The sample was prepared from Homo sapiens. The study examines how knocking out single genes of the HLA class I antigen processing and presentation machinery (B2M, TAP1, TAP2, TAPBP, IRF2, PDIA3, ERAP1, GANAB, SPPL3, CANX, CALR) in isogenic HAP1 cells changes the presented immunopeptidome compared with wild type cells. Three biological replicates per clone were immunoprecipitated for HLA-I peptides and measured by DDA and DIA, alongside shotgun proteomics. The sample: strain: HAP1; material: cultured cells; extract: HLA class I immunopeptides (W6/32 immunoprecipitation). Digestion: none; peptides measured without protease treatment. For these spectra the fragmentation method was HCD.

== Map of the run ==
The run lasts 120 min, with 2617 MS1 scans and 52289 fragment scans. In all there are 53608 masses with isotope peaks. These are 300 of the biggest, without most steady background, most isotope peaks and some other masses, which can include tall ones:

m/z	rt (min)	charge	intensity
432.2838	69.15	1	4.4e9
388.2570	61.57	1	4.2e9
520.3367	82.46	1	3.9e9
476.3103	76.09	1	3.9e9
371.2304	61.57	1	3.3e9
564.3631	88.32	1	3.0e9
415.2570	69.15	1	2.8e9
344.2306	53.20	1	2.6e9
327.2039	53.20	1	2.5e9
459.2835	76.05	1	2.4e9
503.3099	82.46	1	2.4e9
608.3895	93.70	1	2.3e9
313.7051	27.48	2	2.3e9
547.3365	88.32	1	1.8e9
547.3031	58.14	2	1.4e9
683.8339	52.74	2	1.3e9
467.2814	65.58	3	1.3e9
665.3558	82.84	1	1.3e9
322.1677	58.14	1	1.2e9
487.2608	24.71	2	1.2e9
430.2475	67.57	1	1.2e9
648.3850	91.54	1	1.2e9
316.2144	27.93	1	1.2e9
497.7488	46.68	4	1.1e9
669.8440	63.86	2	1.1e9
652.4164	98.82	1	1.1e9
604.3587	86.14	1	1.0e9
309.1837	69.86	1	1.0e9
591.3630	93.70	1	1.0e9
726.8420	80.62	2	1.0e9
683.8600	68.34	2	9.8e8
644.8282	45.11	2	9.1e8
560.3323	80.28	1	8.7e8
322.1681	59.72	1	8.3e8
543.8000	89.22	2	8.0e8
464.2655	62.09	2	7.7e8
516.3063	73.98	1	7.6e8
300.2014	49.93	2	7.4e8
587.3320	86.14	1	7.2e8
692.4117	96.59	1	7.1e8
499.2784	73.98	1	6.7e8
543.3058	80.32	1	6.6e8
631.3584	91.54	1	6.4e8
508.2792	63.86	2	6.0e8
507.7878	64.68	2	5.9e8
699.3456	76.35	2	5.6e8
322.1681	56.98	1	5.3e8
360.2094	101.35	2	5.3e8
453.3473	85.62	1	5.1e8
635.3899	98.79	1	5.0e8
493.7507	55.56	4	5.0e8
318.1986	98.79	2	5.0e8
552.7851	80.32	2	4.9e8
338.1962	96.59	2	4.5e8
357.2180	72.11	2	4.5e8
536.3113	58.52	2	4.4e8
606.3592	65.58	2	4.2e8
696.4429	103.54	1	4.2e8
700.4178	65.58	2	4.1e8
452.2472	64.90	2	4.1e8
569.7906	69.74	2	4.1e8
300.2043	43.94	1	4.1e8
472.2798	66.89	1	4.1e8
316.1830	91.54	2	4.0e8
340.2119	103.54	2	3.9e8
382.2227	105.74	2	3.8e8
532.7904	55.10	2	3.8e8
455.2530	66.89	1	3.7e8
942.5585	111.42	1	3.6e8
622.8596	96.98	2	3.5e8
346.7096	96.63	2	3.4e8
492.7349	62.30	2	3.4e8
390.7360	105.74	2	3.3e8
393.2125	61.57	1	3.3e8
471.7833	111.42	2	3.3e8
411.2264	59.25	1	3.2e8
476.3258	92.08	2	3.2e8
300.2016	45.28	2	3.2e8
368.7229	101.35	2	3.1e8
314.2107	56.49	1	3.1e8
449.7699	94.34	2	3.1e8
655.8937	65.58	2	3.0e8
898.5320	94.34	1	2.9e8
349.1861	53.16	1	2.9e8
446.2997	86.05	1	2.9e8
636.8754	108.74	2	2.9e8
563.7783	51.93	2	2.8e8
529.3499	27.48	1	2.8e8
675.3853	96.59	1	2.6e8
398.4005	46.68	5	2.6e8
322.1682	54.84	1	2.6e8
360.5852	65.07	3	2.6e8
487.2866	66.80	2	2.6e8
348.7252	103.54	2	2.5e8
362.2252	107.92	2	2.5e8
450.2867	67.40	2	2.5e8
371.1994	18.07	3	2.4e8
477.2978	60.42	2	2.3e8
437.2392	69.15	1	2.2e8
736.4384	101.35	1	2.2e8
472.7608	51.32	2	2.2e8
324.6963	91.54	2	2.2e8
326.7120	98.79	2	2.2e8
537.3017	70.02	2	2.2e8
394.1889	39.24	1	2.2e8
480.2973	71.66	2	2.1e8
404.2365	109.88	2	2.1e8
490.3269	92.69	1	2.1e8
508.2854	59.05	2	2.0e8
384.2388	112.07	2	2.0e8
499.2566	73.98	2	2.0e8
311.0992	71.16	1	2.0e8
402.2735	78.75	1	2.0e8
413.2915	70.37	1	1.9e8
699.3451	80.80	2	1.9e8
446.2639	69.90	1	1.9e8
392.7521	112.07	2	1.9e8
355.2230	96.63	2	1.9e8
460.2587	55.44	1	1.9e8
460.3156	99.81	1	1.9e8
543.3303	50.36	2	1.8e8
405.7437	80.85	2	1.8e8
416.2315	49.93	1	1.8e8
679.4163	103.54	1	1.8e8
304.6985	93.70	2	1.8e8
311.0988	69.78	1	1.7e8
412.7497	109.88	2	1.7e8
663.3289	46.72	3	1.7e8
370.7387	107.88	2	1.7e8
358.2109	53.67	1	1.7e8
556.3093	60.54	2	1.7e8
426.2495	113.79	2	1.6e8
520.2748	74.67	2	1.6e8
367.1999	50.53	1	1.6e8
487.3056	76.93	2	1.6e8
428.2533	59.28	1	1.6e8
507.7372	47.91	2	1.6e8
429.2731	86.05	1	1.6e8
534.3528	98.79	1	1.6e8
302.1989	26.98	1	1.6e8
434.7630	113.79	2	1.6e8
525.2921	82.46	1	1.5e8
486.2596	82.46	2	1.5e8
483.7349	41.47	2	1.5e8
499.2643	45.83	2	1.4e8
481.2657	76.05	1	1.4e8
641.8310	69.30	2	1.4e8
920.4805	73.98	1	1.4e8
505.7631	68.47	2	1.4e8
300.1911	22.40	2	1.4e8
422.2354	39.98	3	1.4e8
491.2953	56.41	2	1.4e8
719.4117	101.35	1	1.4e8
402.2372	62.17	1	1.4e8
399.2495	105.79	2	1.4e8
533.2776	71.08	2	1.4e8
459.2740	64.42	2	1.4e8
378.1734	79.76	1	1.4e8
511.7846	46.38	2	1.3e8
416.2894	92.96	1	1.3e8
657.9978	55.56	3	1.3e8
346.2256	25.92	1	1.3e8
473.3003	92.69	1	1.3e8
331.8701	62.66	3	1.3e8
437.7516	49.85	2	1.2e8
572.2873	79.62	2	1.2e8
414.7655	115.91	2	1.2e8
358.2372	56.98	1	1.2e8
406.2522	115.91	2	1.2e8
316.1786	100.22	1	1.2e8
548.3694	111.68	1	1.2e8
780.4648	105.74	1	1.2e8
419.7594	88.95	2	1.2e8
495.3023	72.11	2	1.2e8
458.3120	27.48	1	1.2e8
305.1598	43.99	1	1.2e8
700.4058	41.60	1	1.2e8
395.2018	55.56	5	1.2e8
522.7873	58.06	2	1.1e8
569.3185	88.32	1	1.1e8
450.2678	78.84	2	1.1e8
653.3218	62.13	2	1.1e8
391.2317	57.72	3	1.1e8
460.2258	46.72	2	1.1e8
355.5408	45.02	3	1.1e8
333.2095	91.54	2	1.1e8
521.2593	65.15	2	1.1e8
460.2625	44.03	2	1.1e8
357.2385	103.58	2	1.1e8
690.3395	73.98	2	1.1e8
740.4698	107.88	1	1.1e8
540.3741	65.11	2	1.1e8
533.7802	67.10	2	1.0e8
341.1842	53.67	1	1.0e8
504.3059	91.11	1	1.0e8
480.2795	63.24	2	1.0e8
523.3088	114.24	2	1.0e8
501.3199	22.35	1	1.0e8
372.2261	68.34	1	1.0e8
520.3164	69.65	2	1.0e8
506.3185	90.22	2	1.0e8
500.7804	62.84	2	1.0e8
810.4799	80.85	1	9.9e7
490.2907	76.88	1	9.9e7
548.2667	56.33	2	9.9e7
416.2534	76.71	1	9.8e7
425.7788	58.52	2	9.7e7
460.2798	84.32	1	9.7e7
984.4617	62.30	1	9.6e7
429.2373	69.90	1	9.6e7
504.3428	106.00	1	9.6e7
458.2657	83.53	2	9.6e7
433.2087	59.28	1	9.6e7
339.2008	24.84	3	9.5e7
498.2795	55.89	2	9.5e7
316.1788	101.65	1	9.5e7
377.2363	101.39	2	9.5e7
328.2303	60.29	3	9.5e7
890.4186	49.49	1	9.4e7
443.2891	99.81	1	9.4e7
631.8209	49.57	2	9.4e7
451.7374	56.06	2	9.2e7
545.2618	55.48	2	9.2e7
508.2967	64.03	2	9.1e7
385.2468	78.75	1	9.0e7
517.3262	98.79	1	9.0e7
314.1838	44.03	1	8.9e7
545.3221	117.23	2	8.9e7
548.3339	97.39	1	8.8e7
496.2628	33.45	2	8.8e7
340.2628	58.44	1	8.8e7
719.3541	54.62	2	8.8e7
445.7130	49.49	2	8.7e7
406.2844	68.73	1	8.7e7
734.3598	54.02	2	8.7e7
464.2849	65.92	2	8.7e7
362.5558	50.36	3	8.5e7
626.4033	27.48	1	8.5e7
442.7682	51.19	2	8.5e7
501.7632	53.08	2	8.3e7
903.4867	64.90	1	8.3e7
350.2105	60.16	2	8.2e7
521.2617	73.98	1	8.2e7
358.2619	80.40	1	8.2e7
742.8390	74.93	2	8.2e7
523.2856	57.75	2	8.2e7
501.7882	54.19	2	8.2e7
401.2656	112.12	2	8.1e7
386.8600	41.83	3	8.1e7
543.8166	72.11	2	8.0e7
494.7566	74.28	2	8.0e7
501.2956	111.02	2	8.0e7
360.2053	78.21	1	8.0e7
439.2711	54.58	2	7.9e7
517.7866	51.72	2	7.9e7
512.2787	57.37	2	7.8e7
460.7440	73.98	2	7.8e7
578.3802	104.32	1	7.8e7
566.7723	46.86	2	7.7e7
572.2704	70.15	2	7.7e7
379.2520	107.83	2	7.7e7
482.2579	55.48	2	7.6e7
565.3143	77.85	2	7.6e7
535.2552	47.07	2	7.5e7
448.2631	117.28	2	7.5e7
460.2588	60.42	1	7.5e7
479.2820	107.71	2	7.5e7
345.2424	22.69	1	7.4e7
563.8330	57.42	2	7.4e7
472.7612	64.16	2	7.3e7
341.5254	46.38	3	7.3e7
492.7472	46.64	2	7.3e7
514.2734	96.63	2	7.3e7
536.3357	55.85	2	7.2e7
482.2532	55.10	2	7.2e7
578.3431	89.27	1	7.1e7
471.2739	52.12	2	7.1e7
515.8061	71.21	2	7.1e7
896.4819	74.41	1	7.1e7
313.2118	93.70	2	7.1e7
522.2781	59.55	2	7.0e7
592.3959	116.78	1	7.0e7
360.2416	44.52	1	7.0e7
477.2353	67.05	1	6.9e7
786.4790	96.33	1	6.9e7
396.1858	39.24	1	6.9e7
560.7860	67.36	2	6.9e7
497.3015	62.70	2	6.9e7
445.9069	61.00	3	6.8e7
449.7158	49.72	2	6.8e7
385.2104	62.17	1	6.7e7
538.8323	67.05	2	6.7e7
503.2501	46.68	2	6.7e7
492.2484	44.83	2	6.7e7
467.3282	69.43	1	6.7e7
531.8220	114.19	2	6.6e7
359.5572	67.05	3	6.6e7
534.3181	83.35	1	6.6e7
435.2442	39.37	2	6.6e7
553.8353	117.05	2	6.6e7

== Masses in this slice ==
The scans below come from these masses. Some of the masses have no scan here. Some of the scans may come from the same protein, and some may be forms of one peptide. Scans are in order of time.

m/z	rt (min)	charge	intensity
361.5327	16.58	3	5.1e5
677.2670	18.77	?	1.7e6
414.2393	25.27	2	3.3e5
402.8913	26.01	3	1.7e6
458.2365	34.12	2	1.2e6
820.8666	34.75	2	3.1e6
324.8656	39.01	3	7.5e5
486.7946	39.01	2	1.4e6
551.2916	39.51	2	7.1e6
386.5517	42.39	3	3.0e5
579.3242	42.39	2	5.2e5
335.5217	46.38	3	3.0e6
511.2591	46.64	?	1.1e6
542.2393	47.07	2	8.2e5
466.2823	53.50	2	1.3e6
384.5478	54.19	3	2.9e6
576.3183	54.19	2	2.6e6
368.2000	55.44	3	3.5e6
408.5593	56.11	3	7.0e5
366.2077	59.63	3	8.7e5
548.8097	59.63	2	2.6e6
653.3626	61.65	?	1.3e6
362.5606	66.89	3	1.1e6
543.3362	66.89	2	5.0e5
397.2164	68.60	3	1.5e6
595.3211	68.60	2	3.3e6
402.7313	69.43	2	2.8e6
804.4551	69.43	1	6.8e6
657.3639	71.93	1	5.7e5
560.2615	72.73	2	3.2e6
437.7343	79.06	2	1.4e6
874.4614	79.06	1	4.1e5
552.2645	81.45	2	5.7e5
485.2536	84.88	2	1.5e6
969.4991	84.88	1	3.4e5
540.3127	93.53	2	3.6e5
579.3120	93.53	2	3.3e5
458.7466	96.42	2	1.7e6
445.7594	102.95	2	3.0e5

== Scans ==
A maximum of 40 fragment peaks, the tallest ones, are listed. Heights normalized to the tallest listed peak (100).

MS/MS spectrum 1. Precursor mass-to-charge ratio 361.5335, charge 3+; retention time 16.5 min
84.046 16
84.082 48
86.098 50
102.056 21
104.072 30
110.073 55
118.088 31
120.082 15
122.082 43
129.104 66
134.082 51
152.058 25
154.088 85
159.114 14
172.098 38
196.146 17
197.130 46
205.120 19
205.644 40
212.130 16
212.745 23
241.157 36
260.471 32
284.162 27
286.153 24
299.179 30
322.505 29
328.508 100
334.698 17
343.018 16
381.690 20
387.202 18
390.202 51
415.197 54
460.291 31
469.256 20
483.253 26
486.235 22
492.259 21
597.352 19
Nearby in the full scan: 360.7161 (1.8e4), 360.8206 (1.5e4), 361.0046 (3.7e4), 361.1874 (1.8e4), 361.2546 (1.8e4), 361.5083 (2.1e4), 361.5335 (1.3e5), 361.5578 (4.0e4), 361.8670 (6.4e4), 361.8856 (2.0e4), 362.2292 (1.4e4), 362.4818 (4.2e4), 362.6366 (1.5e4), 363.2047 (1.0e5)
Candidate: REEAHRVSV 0.99
Matched peaks:
118.088  y1
205.120  y2
460.291  y4
597.352  y5
299.179  y5^2
334.698  y6^2
286.153  b2
415.197  b3
486.235  b4
390.202  b6^2
483.253  b8^2
381.690  b6-NH3^2
387.202  a3
84.046  Imm-E-H2O
102.056  Imm-E
110.073  Imm-H

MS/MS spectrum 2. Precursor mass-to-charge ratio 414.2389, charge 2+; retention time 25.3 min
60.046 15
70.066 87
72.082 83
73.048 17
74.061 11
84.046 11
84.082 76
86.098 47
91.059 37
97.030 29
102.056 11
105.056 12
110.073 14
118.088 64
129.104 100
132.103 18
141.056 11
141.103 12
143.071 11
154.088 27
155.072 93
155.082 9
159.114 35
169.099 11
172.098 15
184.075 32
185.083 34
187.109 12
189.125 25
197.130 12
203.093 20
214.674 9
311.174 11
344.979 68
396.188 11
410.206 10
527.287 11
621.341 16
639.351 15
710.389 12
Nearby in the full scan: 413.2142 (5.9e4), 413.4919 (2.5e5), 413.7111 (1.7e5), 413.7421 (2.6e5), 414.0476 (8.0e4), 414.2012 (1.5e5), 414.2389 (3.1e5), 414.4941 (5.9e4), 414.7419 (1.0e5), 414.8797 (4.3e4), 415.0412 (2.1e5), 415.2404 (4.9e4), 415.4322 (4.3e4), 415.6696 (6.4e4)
Candidate: KGAPTPSAV 0.40 or KTAPPGSAV 0.25
Another sequence also explains some of the peaks.
Matched peaks, taking the likeliest candidate:
118.088  y1
189.125  y2
639.351  b7
710.389  b8
169.099  b2-NH3
621.341  b7-H2O
311.174  b7-H2O^2
60.046  Imm-S
70.066  Imm-P
72.082  Imm-V
74.061  Imm-T
84.082  Imm-K-NH3

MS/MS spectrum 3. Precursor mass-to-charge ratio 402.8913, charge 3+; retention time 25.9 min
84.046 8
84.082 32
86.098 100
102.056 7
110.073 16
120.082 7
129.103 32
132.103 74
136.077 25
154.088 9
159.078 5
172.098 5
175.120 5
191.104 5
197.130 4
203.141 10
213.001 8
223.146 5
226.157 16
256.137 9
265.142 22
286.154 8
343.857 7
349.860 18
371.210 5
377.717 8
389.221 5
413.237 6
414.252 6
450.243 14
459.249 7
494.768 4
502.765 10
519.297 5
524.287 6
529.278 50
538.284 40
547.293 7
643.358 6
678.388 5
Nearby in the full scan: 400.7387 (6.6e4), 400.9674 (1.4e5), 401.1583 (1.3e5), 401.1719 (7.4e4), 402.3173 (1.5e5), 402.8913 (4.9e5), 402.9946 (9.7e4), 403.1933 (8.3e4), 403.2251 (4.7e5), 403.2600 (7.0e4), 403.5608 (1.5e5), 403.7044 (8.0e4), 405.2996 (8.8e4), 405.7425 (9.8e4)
Candidate: REKDPKYSAL 0.99
Matched peaks:
132.103  y1
203.141  y2
678.388  y6
286.154  b2
414.252  b3
529.278  b4
265.142  b4^2
377.717  b6^2
459.249  b7^2
502.765  b8^2
538.284  b9^2
256.137  b4-H2O^2
450.243  b7-H2O^2
159.078  internal SA
226.157  internal PK
389.221  internal PKY
547.293  internal PKYSA
84.046  Imm-E-H2O
84.082  Imm-K-NH3
86.098  Imm-L/I
102.056  Imm-E
136.077  Imm-Y

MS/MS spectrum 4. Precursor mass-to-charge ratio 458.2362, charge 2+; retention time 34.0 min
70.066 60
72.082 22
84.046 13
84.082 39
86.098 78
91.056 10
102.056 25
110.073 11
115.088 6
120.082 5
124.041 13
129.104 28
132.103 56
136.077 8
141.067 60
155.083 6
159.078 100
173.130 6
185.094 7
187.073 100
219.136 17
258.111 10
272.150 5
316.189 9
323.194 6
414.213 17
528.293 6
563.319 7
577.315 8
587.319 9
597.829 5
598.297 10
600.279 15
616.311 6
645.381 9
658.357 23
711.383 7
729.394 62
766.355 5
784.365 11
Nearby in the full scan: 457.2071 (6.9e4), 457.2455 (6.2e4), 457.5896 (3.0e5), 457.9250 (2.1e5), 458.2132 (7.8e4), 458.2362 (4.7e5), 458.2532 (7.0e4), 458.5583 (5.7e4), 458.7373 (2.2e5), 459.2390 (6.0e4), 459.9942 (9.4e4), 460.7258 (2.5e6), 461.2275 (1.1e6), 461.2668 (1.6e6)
Candidate: GEAARDPSL 0.99
Matched peaks:
132.103  y1
219.136  y2
316.189  y3
587.319  y5
658.357  y6
729.394  y7
187.073  b2
258.111  b3
600.279  b6
784.365  b8
711.383  y7-H2O
766.355  b8-H2O
159.078  a2
185.094  internal PS
414.213  internal AARD
70.066  Imm-P
84.046  Imm-E-H2O
86.098  Imm-L/I
102.056  Imm-E

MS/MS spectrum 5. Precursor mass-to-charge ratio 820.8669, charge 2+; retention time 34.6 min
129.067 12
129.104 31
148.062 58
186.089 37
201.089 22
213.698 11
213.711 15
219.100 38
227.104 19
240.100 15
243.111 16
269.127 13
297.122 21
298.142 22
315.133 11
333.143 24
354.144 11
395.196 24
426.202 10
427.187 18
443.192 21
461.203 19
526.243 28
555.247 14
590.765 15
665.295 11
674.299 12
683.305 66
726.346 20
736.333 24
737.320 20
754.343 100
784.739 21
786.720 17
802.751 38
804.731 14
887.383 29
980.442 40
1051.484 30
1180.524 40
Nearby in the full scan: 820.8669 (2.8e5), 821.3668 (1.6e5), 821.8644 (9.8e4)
Candidate: unassigned

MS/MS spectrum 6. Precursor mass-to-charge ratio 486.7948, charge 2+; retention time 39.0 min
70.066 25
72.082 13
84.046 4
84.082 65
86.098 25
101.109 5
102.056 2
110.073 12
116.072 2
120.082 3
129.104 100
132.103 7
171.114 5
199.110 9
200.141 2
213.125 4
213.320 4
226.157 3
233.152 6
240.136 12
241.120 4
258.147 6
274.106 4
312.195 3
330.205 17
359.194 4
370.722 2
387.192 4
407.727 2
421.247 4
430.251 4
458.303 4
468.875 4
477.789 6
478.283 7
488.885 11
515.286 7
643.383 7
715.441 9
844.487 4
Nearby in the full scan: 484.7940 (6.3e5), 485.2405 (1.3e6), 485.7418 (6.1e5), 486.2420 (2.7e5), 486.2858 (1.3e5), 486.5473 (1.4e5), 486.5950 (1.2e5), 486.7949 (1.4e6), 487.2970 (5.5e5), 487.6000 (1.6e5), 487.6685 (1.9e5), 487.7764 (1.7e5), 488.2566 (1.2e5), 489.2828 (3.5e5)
Candidate: KESGLKPTL 0.99
Matched peaks:
132.103  y1
233.152  y2
330.205  y3
458.303  y4
715.441  y7
844.487  y8
258.147  b2
515.286  b5
643.383  b6
370.722  b7^2
421.247  b8^2
312.195  y3-H2O
240.136  b2-H2O
241.120  b2-NH3
101.109  a1
477.789  precursor-H2O^2
478.283  precursor-NH3^2
274.106  internal ESG
387.192  internal ESGL
70.066  Imm-P
84.046  Imm-E-H2O
84.082  Imm-K-NH3
86.098  Imm-L/I
102.056  Imm-E

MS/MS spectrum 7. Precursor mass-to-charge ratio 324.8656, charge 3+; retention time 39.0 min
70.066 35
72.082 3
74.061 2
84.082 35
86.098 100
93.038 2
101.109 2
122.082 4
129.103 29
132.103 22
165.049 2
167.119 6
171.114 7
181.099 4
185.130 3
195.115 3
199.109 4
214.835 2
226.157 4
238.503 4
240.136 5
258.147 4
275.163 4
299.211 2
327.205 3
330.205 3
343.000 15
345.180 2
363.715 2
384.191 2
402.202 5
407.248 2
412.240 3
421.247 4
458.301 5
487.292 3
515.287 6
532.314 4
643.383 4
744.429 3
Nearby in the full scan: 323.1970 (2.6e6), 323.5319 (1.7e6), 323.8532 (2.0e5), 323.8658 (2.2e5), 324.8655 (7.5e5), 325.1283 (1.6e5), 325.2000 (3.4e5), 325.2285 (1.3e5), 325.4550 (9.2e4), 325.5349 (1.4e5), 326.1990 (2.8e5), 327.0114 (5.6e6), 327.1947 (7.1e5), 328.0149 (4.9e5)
The same neutral mass as scan 6, at another charge and at about the same time. Recurring here: that scan's b2, b5, b6, b8^2, y1, y3 and y4.
Candidate: KESGLKPTL 0.99
Matched peaks:
132.103  y1
330.205  y3
458.301  y4
258.147  b2
345.180  b3
402.202  b4
515.287  b5
643.383  b6
421.247  b8^2
240.136  b2-H2O
384.191  b4-H2O
412.240  b8-H2O^2
101.109  a1
487.292  a5
171.114  internal GL
181.099  internal PT-H2O
199.109  internal PT
226.157  internal KP
299.211  internal GLK
327.205  internal KPT
70.066  Imm-P
74.061  Imm-T
84.082  Imm-K-NH3
86.098  Imm-L/I

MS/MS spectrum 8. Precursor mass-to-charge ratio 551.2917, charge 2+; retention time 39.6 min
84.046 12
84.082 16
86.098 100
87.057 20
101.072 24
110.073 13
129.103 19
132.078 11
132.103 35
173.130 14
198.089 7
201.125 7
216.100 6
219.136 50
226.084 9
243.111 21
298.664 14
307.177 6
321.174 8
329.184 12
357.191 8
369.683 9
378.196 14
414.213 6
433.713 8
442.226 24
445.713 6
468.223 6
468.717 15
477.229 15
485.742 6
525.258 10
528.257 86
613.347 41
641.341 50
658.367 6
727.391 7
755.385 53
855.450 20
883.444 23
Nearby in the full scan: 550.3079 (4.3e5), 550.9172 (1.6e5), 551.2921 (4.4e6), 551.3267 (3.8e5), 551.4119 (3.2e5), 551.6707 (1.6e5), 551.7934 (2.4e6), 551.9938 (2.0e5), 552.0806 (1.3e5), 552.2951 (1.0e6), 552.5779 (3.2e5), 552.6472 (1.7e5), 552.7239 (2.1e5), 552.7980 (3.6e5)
Candidate: REAGNINQSL 0.99
Matched peaks:
132.103  y1
219.136  y2
357.191  b3
414.213  b4
528.257  b5
641.341  b6
321.174  b6^2
755.385  b7
378.196  b7^2
883.444  b8
442.226  b8^2
485.742  b9^2
201.125  y2-H2O
329.184  y3-H2O
369.683  b7-NH3^2
433.713  b8-NH3^2
477.229  b9-NH3^2
613.347  a6
727.391  a7
855.450  a8
198.089  internal QS-H2O
216.100  internal QS
243.111  internal NQ
84.046  Imm-E-H2O
86.098  Imm-L/I
87.057  Imm-N
101.072  Imm-Q

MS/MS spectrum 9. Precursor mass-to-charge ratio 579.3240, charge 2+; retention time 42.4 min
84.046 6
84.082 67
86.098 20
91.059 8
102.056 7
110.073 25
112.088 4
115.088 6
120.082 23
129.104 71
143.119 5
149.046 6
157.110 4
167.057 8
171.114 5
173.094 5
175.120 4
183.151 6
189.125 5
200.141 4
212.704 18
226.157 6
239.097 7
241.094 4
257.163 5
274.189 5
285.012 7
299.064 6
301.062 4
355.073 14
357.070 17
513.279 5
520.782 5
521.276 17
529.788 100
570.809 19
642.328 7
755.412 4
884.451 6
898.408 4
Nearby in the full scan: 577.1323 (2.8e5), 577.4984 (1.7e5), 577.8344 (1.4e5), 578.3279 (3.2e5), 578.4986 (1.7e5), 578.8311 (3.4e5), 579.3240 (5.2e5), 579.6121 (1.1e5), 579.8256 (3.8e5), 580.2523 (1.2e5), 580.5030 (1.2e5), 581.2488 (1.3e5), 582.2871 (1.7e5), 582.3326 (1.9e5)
Candidate: RINEEIERV 0.90
Matched peaks:
274.189  y2
513.279  b4
642.328  b5
755.412  b6
884.451  b7
520.782  b8^2
257.163  y2-NH3
570.809  precursor-NH3^2
84.046  Imm-E-H2O
86.098  Imm-L/I
102.056  Imm-E
112.088  Imm-R-NH3

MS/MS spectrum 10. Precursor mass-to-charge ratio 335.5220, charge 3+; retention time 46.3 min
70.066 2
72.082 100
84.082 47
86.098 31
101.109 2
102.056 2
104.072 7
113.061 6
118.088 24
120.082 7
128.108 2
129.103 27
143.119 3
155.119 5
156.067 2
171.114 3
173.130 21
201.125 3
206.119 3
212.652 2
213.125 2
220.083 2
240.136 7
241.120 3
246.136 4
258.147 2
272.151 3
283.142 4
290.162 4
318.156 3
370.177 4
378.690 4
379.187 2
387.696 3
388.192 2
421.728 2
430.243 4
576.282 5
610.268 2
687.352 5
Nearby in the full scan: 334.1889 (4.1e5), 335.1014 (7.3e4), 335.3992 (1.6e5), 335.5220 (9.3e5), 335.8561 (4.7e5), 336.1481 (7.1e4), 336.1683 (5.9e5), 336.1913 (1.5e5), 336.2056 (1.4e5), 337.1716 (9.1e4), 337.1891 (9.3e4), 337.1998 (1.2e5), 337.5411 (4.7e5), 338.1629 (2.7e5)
Candidate: GLTNMLGSLV 0.55 or KGLWDSLSV 0.05
Another sequence also explains some of the peaks.
Matched peaks, taking the likeliest candidate:
118.088  y1
171.114  b2
272.151  b3
687.352  b7
143.119  a2
173.130  internal SL-CO
201.125  internal SL
240.136  internal LGS-H2O
258.147  internal LGS
72.082  Imm-V
86.098  Imm-L/I

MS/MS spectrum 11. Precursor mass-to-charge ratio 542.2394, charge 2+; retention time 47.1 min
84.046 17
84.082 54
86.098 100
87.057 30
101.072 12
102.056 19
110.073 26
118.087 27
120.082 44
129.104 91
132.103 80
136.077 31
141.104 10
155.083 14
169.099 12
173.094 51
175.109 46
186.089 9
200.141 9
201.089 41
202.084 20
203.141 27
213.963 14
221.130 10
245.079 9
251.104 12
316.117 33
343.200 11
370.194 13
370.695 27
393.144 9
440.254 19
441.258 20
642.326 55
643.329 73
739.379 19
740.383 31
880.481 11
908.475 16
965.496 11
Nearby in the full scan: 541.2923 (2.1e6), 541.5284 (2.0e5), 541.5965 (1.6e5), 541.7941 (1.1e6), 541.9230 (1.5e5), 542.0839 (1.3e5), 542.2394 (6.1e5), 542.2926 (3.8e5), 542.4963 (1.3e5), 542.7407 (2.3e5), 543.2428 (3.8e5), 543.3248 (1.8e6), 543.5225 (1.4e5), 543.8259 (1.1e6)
Candidate: AEDYNSSNAL 0.90
Matched peaks:
132.103  y1
203.141  y2
201.089  b2
316.117  b3
173.094  a2
393.144  internal DYN
84.046  Imm-E-H2O
86.098  Imm-L/I
87.057  Imm-N
102.056  Imm-E
136.077  Imm-Y

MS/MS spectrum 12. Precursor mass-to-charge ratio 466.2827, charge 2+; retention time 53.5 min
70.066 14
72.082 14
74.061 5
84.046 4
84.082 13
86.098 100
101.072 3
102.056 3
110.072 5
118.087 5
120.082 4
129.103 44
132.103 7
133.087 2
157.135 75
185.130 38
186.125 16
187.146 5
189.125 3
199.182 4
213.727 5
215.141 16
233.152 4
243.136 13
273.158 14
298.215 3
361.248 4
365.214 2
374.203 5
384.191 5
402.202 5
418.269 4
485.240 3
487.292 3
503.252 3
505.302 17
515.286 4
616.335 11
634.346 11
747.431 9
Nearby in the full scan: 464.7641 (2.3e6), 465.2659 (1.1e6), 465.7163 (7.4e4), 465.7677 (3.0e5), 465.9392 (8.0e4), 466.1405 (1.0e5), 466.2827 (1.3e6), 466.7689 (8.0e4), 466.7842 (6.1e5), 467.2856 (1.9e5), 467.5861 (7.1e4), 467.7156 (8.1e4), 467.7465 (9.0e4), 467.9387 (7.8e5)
Candidate: AIIESGKTL 0.99
Matched peaks:
132.103  y1
233.152  y2
361.248  y3
418.269  y4
505.302  y5
634.346  y6
747.431  y7
185.130  b2
298.215  b3
215.141  y2-H2O
487.292  y5-H2O
616.335  y6-H2O
365.214  y7-H2O^2
157.135  a2
186.125  internal GK
243.136  internal IE
273.158  internal SGK
374.203  internal SGKT
402.202  internal ESGK
74.061  Imm-T
84.046  Imm-E-H2O
84.082  Imm-K-NH3
86.098  Imm-L/I
102.056  Imm-E

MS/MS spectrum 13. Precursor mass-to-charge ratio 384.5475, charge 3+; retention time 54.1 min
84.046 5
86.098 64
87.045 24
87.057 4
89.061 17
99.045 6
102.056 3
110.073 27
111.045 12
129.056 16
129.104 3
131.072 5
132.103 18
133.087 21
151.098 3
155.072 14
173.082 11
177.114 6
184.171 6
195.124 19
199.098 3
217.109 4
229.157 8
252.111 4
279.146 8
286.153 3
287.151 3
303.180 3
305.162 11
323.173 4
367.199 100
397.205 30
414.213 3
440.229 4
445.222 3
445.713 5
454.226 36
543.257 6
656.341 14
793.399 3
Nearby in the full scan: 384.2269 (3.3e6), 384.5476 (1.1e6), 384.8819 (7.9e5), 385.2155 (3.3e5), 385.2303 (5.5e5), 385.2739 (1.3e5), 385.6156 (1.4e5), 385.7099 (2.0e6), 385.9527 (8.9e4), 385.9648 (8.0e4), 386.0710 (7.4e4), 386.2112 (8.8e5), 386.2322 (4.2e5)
Candidate: REQELHNLL 0.99
Matched peaks:
132.103  y1
286.153  b2
414.213  b3
543.257  b4
656.341  b5
793.399  b6
397.205  b6^2
454.226  b7^2
199.098  b3-NH3^2
445.222  b7-H2O^2
445.713  b7-NH3^2
84.046  Imm-E-H2O
86.098  Imm-L/I
87.057  Imm-N
102.056  Imm-E
110.073  Imm-H

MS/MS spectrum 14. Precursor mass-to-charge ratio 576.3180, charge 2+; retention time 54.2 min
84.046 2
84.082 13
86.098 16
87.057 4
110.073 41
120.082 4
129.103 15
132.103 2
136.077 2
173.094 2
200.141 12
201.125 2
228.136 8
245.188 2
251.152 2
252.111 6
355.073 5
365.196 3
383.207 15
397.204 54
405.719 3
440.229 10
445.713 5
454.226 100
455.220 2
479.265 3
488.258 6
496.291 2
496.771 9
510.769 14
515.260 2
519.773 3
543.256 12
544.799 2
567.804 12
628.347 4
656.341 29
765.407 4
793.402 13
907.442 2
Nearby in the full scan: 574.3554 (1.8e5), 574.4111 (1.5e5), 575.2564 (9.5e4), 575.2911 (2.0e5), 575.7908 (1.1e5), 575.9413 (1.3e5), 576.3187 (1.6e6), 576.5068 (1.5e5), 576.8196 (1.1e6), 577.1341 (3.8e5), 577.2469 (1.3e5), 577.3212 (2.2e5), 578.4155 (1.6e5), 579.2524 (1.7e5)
The same neutral mass as scan 13, in a different charge state and at about the same time. Recurring here: scan 13's b4, b5, b6, b6^2, b7^2 and y1.
Candidate: REQELHNLL 0.99
Matched peaks:
132.103  y1
245.188  y2
496.291  y4
543.256  b4
656.341  b5
793.402  b6
397.204  b6^2
907.442  b7
454.226  b7^2
510.769  b8^2
479.265  y4-NH3
445.713  b7-NH3^2
515.260  a4
628.347  a5
765.407  a6
567.804  precursor-NH3^2
200.141  internal NL-CO
228.136  internal NL
251.152  internal LH
252.111  internal HN
365.196  internal LHN
84.046  Imm-E-H2O
86.098  Imm-L/I
87.057  Imm-N
110.073  Imm-H

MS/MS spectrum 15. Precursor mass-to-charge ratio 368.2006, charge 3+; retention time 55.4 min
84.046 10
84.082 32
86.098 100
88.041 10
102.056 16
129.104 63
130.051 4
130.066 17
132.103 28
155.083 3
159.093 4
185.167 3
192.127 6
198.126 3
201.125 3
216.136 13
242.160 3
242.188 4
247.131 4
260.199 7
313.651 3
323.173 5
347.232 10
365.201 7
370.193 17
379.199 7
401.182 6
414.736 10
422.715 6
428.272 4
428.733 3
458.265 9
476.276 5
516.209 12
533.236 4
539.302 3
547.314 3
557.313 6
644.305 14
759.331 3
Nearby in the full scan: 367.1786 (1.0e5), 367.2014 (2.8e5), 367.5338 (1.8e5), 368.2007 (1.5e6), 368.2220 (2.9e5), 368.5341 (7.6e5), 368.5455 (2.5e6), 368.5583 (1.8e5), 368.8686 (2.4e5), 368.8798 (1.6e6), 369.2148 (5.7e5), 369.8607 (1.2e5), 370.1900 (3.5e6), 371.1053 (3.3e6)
Candidate: REDDKIVDL 0.99
Matched peaks:
132.103  y1
247.131  y2
401.182  b3
516.209  b4
644.305  b5
379.199  b6^2
428.733  b7^2
313.651  b5-H2O^2
370.193  b6-H2O^2
242.188  internal KI
84.046  Imm-E-H2O
84.082  Imm-K-NH3
86.098  Imm-L/I
88.041  Imm-D
102.056  Imm-E

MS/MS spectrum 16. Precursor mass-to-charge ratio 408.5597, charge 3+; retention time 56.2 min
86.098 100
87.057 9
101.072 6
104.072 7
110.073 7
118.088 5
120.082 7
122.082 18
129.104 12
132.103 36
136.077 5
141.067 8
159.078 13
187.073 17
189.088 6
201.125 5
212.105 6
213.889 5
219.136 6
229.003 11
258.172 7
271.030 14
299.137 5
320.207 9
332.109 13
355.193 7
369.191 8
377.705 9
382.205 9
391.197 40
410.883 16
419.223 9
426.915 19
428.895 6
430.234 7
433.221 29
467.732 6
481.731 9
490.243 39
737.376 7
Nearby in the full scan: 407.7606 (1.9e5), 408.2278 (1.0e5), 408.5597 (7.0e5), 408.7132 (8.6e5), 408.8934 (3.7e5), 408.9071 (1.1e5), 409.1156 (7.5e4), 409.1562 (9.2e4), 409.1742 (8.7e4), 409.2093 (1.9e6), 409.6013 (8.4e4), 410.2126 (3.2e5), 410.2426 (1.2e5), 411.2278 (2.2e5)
Candidate: SEHRNLQNLL 0.90
Matched peaks:
132.103  y1
737.376  b6
369.191  b6^2
433.221  b7^2
490.243  b8^2
481.731  b8-NH3^2
189.088  a2
86.098  Imm-L/I
87.057  Imm-N
101.072  Imm-Q
110.073  Imm-H

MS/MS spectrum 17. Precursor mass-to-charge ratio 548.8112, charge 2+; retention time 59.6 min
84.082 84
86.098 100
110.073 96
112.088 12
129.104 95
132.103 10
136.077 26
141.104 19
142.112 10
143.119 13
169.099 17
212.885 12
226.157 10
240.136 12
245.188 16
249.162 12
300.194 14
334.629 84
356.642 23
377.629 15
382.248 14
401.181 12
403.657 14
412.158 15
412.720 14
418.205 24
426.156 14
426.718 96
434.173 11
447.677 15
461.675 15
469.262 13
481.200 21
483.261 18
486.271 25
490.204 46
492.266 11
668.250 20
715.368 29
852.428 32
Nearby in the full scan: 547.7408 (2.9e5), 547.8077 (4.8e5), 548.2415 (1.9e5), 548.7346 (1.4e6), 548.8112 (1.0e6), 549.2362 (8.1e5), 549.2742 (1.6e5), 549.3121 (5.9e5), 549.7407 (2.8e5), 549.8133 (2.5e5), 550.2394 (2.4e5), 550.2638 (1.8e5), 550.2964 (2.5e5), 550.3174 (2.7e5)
Candidate: KENTIEHLL 0.90
Matched peaks:
132.103  y1
245.188  y2
382.248  y3
715.368  b6
852.428  b7
426.718  b7^2
483.261  b8^2
240.136  b2-H2O
418.205  b7-NH3^2
84.082  Imm-K-NH3
86.098  Imm-L/I
110.073  Imm-H

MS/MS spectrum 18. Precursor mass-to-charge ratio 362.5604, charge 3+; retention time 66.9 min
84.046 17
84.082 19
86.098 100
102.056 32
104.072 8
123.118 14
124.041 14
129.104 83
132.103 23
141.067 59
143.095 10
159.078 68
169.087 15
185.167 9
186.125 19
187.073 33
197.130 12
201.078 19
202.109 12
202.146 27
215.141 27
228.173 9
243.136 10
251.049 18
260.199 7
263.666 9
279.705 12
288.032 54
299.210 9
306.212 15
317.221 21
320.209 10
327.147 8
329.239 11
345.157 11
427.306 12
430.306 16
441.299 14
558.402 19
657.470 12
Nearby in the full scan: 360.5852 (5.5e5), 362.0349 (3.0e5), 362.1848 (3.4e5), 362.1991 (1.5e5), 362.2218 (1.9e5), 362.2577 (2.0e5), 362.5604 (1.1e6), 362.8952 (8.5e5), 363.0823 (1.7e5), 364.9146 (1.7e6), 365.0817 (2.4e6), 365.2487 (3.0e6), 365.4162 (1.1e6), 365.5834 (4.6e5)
Candidate: GEELVKIGKL 0.99
Matched peaks:
132.103  y1
260.199  y2
317.221  y3
430.306  y4
558.402  y5
279.705  y5^2
657.470  y6
329.239  y6^2
187.073  b2
299.210  y3-H2O
441.299  y8-H2O^2
159.078  a2
427.306  internal KIGK
84.046  Imm-E-H2O
84.082  Imm-K-NH3
86.098  Imm-L/I
102.056  Imm-E

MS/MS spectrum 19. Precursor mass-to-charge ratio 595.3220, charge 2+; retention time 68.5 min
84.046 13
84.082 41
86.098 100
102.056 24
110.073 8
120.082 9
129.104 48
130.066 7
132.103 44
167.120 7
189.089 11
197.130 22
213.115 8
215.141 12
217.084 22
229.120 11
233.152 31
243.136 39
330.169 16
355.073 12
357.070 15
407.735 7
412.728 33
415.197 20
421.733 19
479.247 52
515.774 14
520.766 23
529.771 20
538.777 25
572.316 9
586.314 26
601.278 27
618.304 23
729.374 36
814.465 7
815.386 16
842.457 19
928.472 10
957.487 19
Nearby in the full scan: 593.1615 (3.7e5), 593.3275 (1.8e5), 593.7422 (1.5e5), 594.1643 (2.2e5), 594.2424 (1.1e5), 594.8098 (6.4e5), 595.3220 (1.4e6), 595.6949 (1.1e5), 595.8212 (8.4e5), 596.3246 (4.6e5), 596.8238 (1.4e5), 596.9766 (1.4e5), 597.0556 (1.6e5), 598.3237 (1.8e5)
Candidate: REEWKLDTL 0.99
Matched peaks:
132.103  y1
233.152  y2
415.197  b3
601.278  b4
729.374  b5
842.457  b6
421.733  b6^2
957.487  b7
479.247  b7^2
529.771  b8^2
215.141  y2-H2O
330.169  y3-H2O
412.728  b6-H2O^2
520.766  b8-H2O^2
814.465  a6
586.314  precursor-H2O^2
189.089  internal DT-CO
217.084  internal DT
229.120  internal LD
84.046  Imm-E-H2O
84.082  Imm-K-NH3
86.098  Imm-L/I
102.056  Imm-E

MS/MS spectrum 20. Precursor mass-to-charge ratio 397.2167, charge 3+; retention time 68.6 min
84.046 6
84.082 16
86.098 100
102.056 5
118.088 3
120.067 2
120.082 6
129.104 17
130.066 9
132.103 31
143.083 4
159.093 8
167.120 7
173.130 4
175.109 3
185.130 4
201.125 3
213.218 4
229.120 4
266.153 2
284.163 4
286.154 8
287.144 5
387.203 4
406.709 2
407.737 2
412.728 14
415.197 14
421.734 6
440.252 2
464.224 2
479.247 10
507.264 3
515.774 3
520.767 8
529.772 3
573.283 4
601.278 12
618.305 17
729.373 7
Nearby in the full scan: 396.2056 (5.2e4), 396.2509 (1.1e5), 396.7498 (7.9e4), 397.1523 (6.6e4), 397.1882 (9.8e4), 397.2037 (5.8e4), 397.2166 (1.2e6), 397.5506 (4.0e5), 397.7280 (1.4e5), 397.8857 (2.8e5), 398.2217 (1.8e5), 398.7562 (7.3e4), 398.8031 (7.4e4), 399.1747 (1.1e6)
Same neutral mass as scan 19, at another charge and at about the same time. Shared peaks include scan 19's b3, b4, b5, b6^2, b7^2, b8^2 and y1.
Candidate: REEWKLDTL 0.99
Matched peaks:
132.103  y1
286.154  b2
415.197  b3
601.278  b4
729.373  b5
421.734  b6^2
479.247  b7^2
529.772  b8^2
412.728  b6-H2O^2
520.767  b8-H2O^2
387.203  a3
573.283  a4
201.125  internal LD-CO
229.120  internal LD
84.046  Imm-E-H2O
84.082  Imm-K-NH3
86.098  Imm-L/I
102.056  Imm-E
159.093  Imm-W

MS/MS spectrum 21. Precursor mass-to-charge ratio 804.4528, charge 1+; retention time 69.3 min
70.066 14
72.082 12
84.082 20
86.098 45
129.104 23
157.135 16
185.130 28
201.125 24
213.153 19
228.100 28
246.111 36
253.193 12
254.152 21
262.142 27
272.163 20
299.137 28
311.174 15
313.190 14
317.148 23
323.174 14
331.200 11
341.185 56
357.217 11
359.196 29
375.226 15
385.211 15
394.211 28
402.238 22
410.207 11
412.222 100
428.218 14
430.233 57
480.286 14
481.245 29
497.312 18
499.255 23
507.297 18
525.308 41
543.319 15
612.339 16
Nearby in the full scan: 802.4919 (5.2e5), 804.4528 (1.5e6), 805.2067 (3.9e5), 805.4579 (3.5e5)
Candidate: ALSGTLSGV 0.98
Matched peaks:
262.142  y3
375.226  y4
185.130  b2
272.163  b3
430.233  b5
543.319  b6
357.217  y4-H2O
311.174  b4-H2O
412.222  b5-H2O
525.308  b6-H2O
612.339  b7-H2O
157.135  a2
402.238  a5
201.125  internal LS
228.100  internal SGT-H2O
246.111  internal SGT
359.196  internal LSGT
72.082  Imm-V
86.098  Imm-L/I

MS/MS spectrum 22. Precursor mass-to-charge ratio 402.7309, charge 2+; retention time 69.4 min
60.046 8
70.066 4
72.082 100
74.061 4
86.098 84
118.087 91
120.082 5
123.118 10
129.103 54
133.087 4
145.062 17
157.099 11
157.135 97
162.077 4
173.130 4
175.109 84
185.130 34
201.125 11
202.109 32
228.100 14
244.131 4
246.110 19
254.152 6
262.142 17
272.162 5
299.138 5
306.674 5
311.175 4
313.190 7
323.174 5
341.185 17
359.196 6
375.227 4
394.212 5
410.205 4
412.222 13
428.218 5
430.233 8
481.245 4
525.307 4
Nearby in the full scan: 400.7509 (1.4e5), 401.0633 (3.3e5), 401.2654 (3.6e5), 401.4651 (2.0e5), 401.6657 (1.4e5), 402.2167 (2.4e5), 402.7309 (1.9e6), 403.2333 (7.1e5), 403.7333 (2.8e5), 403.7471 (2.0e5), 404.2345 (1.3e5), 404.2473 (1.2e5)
The same neutral mass as scan 21, in a different charge state and at about the same time. Shared peaks include that scan's b2, b3, b5, y3 and y4.
Candidate: ALSGTLSGV 0.99
Matched peaks:
118.087  y1
175.109  y2
262.142  y3
375.227  y4
185.130  b2
272.162  b3
430.233  b5
157.099  y2-H2O
244.131  y3-H2O
254.152  b3-H2O
311.175  b4-H2O
412.222  b5-H2O
525.307  b6-H2O
157.135  a2
145.062  internal SG
173.130  internal LS-CO
201.125  internal LS
228.100  internal SGT-H2O
246.110  internal SGT
359.196  internal LSGT
60.046  Imm-S
72.082  Imm-V
74.061  Imm-T
86.098  Imm-L/I

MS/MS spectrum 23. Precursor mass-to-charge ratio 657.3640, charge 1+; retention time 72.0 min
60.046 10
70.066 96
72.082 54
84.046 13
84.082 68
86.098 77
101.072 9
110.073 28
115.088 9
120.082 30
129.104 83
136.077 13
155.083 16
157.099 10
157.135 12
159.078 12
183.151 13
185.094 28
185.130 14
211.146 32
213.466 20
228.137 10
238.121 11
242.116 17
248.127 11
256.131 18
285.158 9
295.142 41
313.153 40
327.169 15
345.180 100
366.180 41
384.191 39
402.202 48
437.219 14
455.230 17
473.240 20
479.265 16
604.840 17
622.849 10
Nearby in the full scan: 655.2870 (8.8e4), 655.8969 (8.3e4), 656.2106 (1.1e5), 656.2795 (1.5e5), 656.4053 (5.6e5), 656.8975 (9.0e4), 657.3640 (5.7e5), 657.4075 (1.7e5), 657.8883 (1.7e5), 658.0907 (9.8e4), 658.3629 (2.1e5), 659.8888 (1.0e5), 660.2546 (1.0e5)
Candidate: GPSAAALA 0.60 or LAAGPSAA 0.30
Another sequence also explains some of the peaks.
Matched peaks, taking the likeliest candidate:
155.083  b2
242.116  b3
313.153  b4
384.191  b5
455.230  b6
185.130  y2-H2O
295.142  b4-H2O
366.180  b5-H2O
437.219  b6-H2O
285.158  a4
238.121  internal PSA-H2O
256.131  internal PSA
327.169  internal PSAA
60.046  Imm-S
70.066  Imm-P
86.098  Imm-L/I

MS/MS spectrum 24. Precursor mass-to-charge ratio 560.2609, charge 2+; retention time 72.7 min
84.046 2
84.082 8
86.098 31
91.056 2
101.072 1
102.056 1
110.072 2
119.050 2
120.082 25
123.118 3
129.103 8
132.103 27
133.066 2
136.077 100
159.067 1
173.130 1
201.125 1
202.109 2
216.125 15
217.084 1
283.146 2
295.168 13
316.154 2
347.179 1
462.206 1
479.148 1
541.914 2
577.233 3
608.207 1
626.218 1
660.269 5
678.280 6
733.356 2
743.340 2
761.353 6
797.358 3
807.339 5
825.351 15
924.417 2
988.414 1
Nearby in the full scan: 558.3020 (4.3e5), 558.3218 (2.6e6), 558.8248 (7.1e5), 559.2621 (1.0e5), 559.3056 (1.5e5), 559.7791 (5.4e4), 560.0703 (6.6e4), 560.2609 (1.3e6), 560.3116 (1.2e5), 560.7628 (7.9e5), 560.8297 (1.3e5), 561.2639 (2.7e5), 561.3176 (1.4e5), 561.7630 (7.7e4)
Candidate: KAM[Oxidation]DDTFYL 0.99
Matched peaks:
132.103  y1
295.168  y2
347.179  b3
462.206  b4
577.233  b5
678.280  b6
825.351  b7
988.414  b8
660.269  b6-H2O
761.353  b7-CH4SO
807.339  b7-H2O
924.417  b8-CH4SO
797.358  a7
217.084  internal DT
479.148  internal M[Oxidation]DDT
84.082  Imm-K-NH3
86.098  Imm-L/I
120.082  Imm-F
136.077  Imm-Y

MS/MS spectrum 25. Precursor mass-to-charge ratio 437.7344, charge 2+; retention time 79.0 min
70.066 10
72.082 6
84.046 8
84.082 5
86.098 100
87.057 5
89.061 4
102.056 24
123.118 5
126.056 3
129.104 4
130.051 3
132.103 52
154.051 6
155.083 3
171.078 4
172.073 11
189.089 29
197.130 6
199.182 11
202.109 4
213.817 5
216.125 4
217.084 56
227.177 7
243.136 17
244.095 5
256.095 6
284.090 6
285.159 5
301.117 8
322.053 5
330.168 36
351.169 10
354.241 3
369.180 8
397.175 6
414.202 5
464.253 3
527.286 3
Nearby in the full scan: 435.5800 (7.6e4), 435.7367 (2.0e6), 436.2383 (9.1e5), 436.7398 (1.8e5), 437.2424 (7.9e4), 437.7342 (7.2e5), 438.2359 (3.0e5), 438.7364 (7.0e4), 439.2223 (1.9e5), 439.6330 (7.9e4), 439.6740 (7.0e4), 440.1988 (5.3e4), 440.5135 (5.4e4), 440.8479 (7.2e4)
Candidate: SELIGNEL 0.90
Matched peaks:
132.103  y1
217.084  b2
330.168  b3
243.136  y2-H2O
414.202  y4-H2O
527.286  y5-H2O
189.089  a2
172.073  internal GN
199.182  internal LI-CO
227.177  internal LI
244.095  internal NE
285.159  internal IGN
301.117  internal GNE
84.046  Imm-E-H2O
86.098  Imm-L/I
87.057  Imm-N
102.056  Imm-E

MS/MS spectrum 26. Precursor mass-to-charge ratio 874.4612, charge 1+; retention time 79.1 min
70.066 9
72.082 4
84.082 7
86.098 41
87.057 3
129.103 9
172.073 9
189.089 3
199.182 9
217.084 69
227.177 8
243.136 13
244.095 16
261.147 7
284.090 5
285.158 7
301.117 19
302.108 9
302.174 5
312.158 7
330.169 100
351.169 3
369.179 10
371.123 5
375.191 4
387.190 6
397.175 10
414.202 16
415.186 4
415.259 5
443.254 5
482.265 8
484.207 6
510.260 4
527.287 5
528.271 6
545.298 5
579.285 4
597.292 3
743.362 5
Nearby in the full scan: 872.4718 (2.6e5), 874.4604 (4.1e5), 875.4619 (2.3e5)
Candidate: SELIGNEL 0.95
Matched peaks:
261.147  y2
375.191  y3
545.298  y5
217.084  b2
330.169  b3
443.254  b4
743.362  b7
243.136  y2-H2O
414.202  y4-H2O
415.186  y4-NH3
527.287  y5-H2O
528.271  y5-NH3
482.265  b5-H2O
597.292  b6-NH3
189.089  a2
302.174  a3
415.259  a4
172.073  internal GN
199.182  internal LI-CO
227.177  internal LI
244.095  internal NE
285.158  internal IGN
301.117  internal GNE
86.098  Imm-L/I
87.057  Imm-N

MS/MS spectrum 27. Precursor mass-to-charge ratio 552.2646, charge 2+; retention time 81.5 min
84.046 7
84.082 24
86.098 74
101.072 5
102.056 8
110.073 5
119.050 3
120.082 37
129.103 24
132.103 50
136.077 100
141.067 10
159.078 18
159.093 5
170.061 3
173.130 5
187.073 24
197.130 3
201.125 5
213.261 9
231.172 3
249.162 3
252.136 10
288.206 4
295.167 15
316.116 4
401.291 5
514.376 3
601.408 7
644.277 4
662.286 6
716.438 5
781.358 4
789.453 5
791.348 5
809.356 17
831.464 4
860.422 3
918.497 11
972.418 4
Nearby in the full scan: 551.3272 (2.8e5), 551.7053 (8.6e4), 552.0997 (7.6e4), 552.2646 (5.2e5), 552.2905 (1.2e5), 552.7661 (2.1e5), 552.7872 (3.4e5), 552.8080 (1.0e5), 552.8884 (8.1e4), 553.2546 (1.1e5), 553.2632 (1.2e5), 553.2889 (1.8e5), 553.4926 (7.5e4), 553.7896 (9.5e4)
Against scan 24, the neutral mass is about 15.99 Da lighter. The peaks in common include scan 24's y1 and y2. Shifted by that mass: that scan's b6 to 662.286, b7 to 809.356, b8 to 972.418.
Candidate: KAMDDTFYL 0.90
Matched peaks:
132.103  y1
295.167  y2
662.286  b6
809.356  b7
972.418  b8
644.277  b6-H2O
791.348  b7-H2O
781.358  a7
84.082  Imm-K-NH3
86.098  Imm-L/I
120.082  Imm-F
136.077  Imm-Y
Probably co-isolated: GESDDSILRL (2+), giving b2 187.073, y2 288.206, y3 401.291, y4 514.376, y5 601.408, y6 716.438, y7 831.464, y8 918.497

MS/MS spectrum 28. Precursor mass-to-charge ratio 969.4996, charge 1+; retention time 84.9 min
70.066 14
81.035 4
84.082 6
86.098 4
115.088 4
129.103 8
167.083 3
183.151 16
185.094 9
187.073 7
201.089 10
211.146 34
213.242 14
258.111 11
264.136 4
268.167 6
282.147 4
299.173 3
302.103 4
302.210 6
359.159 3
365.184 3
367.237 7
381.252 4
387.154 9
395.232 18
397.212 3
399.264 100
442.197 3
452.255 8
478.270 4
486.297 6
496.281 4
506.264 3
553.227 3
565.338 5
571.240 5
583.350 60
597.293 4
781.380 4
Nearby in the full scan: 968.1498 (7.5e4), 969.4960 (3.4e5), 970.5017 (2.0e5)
Candidate: GEAEPSPLGL 0.99
Matched peaks:
302.210  y3
399.264  y4
486.297  y5
583.350  y6
187.073  b2
258.111  b3
387.154  b4
571.240  b6
781.380  b8
381.252  y4-H2O
565.338  y6-H2O
553.227  b6-H2O
359.159  a4
167.083  internal PS-H2O
183.151  internal PL-CO
185.094  internal PS
201.089  internal EA
211.146  internal PL
264.136  internal PSP-H2O
268.167  internal PLG
282.147  internal PSP
395.232  internal PSPL
452.255  internal PSPLG
70.066  Imm-P
86.098  Imm-L/I

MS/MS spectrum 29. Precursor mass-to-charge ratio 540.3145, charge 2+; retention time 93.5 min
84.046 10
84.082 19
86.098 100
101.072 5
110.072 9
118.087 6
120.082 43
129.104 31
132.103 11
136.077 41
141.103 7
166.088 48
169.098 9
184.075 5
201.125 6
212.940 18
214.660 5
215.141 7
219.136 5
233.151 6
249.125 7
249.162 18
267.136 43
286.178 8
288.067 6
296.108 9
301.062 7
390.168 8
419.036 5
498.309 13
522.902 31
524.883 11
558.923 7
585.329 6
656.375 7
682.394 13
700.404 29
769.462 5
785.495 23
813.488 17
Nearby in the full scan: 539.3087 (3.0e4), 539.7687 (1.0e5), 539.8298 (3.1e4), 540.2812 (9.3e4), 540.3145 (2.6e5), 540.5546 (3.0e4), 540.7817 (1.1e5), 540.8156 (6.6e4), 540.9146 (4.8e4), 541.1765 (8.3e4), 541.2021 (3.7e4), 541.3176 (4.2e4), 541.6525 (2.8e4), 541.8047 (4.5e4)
Candidate: not identified

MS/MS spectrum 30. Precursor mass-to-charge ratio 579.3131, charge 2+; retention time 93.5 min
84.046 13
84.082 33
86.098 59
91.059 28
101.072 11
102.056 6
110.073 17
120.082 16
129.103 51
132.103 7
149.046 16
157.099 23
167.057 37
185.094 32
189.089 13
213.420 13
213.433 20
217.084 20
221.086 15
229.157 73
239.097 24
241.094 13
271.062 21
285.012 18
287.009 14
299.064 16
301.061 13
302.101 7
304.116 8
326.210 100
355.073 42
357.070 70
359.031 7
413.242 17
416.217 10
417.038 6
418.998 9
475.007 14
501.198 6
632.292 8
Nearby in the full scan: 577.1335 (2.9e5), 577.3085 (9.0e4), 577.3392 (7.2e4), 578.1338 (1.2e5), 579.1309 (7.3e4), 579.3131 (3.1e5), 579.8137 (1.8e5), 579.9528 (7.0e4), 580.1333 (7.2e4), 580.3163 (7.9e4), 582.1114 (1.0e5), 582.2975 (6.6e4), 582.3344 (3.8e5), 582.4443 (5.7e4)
Candidate: SESSQLISPPL 0.99
Matched peaks:
132.103  y1
229.157  y2
326.210  y3
413.242  y4
217.084  b2
304.116  b3
632.292  b6
501.198  b5-H2O
189.089  a2
416.217  internal SSQL
84.046  Imm-E-H2O
86.098  Imm-L/I
101.072  Imm-Q
102.056  Imm-E

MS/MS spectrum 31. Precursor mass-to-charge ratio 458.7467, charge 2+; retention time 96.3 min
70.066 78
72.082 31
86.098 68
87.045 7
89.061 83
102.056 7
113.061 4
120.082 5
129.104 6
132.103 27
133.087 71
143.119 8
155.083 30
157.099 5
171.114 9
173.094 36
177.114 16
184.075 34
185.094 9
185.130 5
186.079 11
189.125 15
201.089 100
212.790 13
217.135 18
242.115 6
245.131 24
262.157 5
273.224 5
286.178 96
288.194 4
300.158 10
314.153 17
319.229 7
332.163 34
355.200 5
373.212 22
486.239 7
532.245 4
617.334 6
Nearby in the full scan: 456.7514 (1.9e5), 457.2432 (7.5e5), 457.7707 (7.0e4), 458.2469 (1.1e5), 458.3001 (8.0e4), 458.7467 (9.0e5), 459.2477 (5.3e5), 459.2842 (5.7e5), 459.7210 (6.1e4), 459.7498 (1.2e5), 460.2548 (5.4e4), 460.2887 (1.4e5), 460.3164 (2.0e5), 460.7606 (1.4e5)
Candidate: AEVPFSPGL 0.99
Matched peaks:
132.103  y1
189.125  y2
286.178  y3
373.212  y4
617.334  y6
201.089  b2
300.158  b3
171.114  y2-H2O
355.200  y4-H2O
173.094  a2
155.083  internal PG
157.099  internal SP-CO
185.094  internal SP
217.135  internal PF-CO
242.115  internal SPG
245.131  internal PF
314.153  internal PFS-H2O
332.163  internal PFS
486.239  internal PFSPG
70.066  Imm-P
72.082  Imm-V
86.098  Imm-L/I
102.056  Imm-E
120.082  Imm-F

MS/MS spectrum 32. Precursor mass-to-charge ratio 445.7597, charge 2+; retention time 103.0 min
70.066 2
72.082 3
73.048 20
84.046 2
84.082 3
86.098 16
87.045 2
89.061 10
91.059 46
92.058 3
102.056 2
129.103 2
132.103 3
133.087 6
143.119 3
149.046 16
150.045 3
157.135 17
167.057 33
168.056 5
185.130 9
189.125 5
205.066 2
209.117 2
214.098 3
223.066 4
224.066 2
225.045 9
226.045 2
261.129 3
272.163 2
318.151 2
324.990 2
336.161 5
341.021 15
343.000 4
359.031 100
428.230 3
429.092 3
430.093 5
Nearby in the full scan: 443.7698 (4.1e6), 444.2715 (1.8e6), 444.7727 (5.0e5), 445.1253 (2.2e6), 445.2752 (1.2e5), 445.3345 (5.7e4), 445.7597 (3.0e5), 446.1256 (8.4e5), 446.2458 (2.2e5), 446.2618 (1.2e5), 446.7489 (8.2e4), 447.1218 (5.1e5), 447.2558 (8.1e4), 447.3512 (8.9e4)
Candidate: AISGIIM[Oxidation]GI 0.40 or ALASVIM[Oxidation]GL 0.35 or TVAAVLM[Oxidation]VA 0.05
Another sequence also explains some of the peaks.
Matched peaks, taking the likeliest candidate:
132.103  y1
189.125  y2
336.161  y3
185.130  b2
272.163  b3
318.151  y3-H2O
157.135  a2
86.098  Imm-L/I

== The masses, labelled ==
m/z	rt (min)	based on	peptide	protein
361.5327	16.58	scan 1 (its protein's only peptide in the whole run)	REEAHRVSV	JADE1 (rests on one peptide)
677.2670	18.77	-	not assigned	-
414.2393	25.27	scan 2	KGAPTPSAV (only a guess)	-
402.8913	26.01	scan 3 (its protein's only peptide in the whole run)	REKDPKYSAL	TMEM205 (rests on one peptide)
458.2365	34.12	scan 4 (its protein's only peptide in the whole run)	GEAARDPSL	FAM27B (rests on one peptide)
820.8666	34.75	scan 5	not assigned	-
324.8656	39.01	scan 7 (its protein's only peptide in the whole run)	KESGLKPTL	ZNF106 (rests on one peptide)
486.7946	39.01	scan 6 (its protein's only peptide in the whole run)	KESGLKPTL	ZNF106 (rests on one peptide)
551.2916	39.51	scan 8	REAGNINQSL	KIF11 (or a close relative)
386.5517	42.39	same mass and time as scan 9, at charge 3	RINEEIERV	CUL3
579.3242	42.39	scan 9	RINEEIERV	CUL3
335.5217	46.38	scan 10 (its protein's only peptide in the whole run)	GLTNMLGSLV (uncertain)	SLC26A11, if the peptide is right (rests on one peptide)
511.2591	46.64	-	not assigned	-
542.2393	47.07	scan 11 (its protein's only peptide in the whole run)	AEDYNSSNAL	PAK1 (rests on one peptide)
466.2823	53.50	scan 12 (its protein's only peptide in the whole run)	AIIESGKTL	LANCL2 (rests on one peptide)
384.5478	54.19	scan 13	REQELHNLL	KIF11
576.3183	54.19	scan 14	REQELHNLL	KIF11
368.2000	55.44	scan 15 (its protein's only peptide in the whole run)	REDDKIVDL	ERCC3 (rests on one peptide)
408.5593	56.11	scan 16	SEHRNLQNLL	CLTC (or a close relative)
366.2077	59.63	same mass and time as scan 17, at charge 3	KENTIEHLL	PPP2R1B
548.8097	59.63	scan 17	KENTIEHLL	PPP2R1B
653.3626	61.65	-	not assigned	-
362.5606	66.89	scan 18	GEELVKIGKL	KIF11
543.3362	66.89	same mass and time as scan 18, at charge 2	GEELVKIGKL	KIF11
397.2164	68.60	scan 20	REEWKLDTL	EIF4A1 (or a close relative)
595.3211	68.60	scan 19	REEWKLDTL	EIF4A1 (or a close relative)
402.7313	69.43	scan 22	ALSGTLSGV	MCM5
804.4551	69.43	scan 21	ALSGTLSGV	MCM5
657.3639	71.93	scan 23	GPSAAALA (uncertain)	-
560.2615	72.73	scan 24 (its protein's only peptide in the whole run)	KAM[Oxidation]DDTFYL	ENDOG (rests on one peptide)
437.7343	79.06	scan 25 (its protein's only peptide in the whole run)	SELIGNEL	ATAD5 (rests on one peptide)
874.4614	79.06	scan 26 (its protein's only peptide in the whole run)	SELIGNEL	ATAD5 (rests on one peptide)
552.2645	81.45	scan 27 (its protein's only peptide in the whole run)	KAMDDTFYL	ENDOG (rests on one peptide)
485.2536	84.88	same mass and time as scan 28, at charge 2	GEAEPSPLGL	CHKA
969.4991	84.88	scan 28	GEAEPSPLGL	CHKA
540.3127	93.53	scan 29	not assigned	-
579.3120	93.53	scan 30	SESSQLISPPL	TMPO
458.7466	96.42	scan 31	AEVPFSPGL	NUP210
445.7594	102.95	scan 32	AISGIIM[Oxidation]GI (only a guess)	-

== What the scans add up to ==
- Scans 8, 13, 14 and 18: 3 peptides of Kinesin-like protein KIF11 (KIF11, P52732). These scans cover residues 252-261, 283-292 and 840-848 of its 1056 residues. 1 of the peptides could also come from a close relative.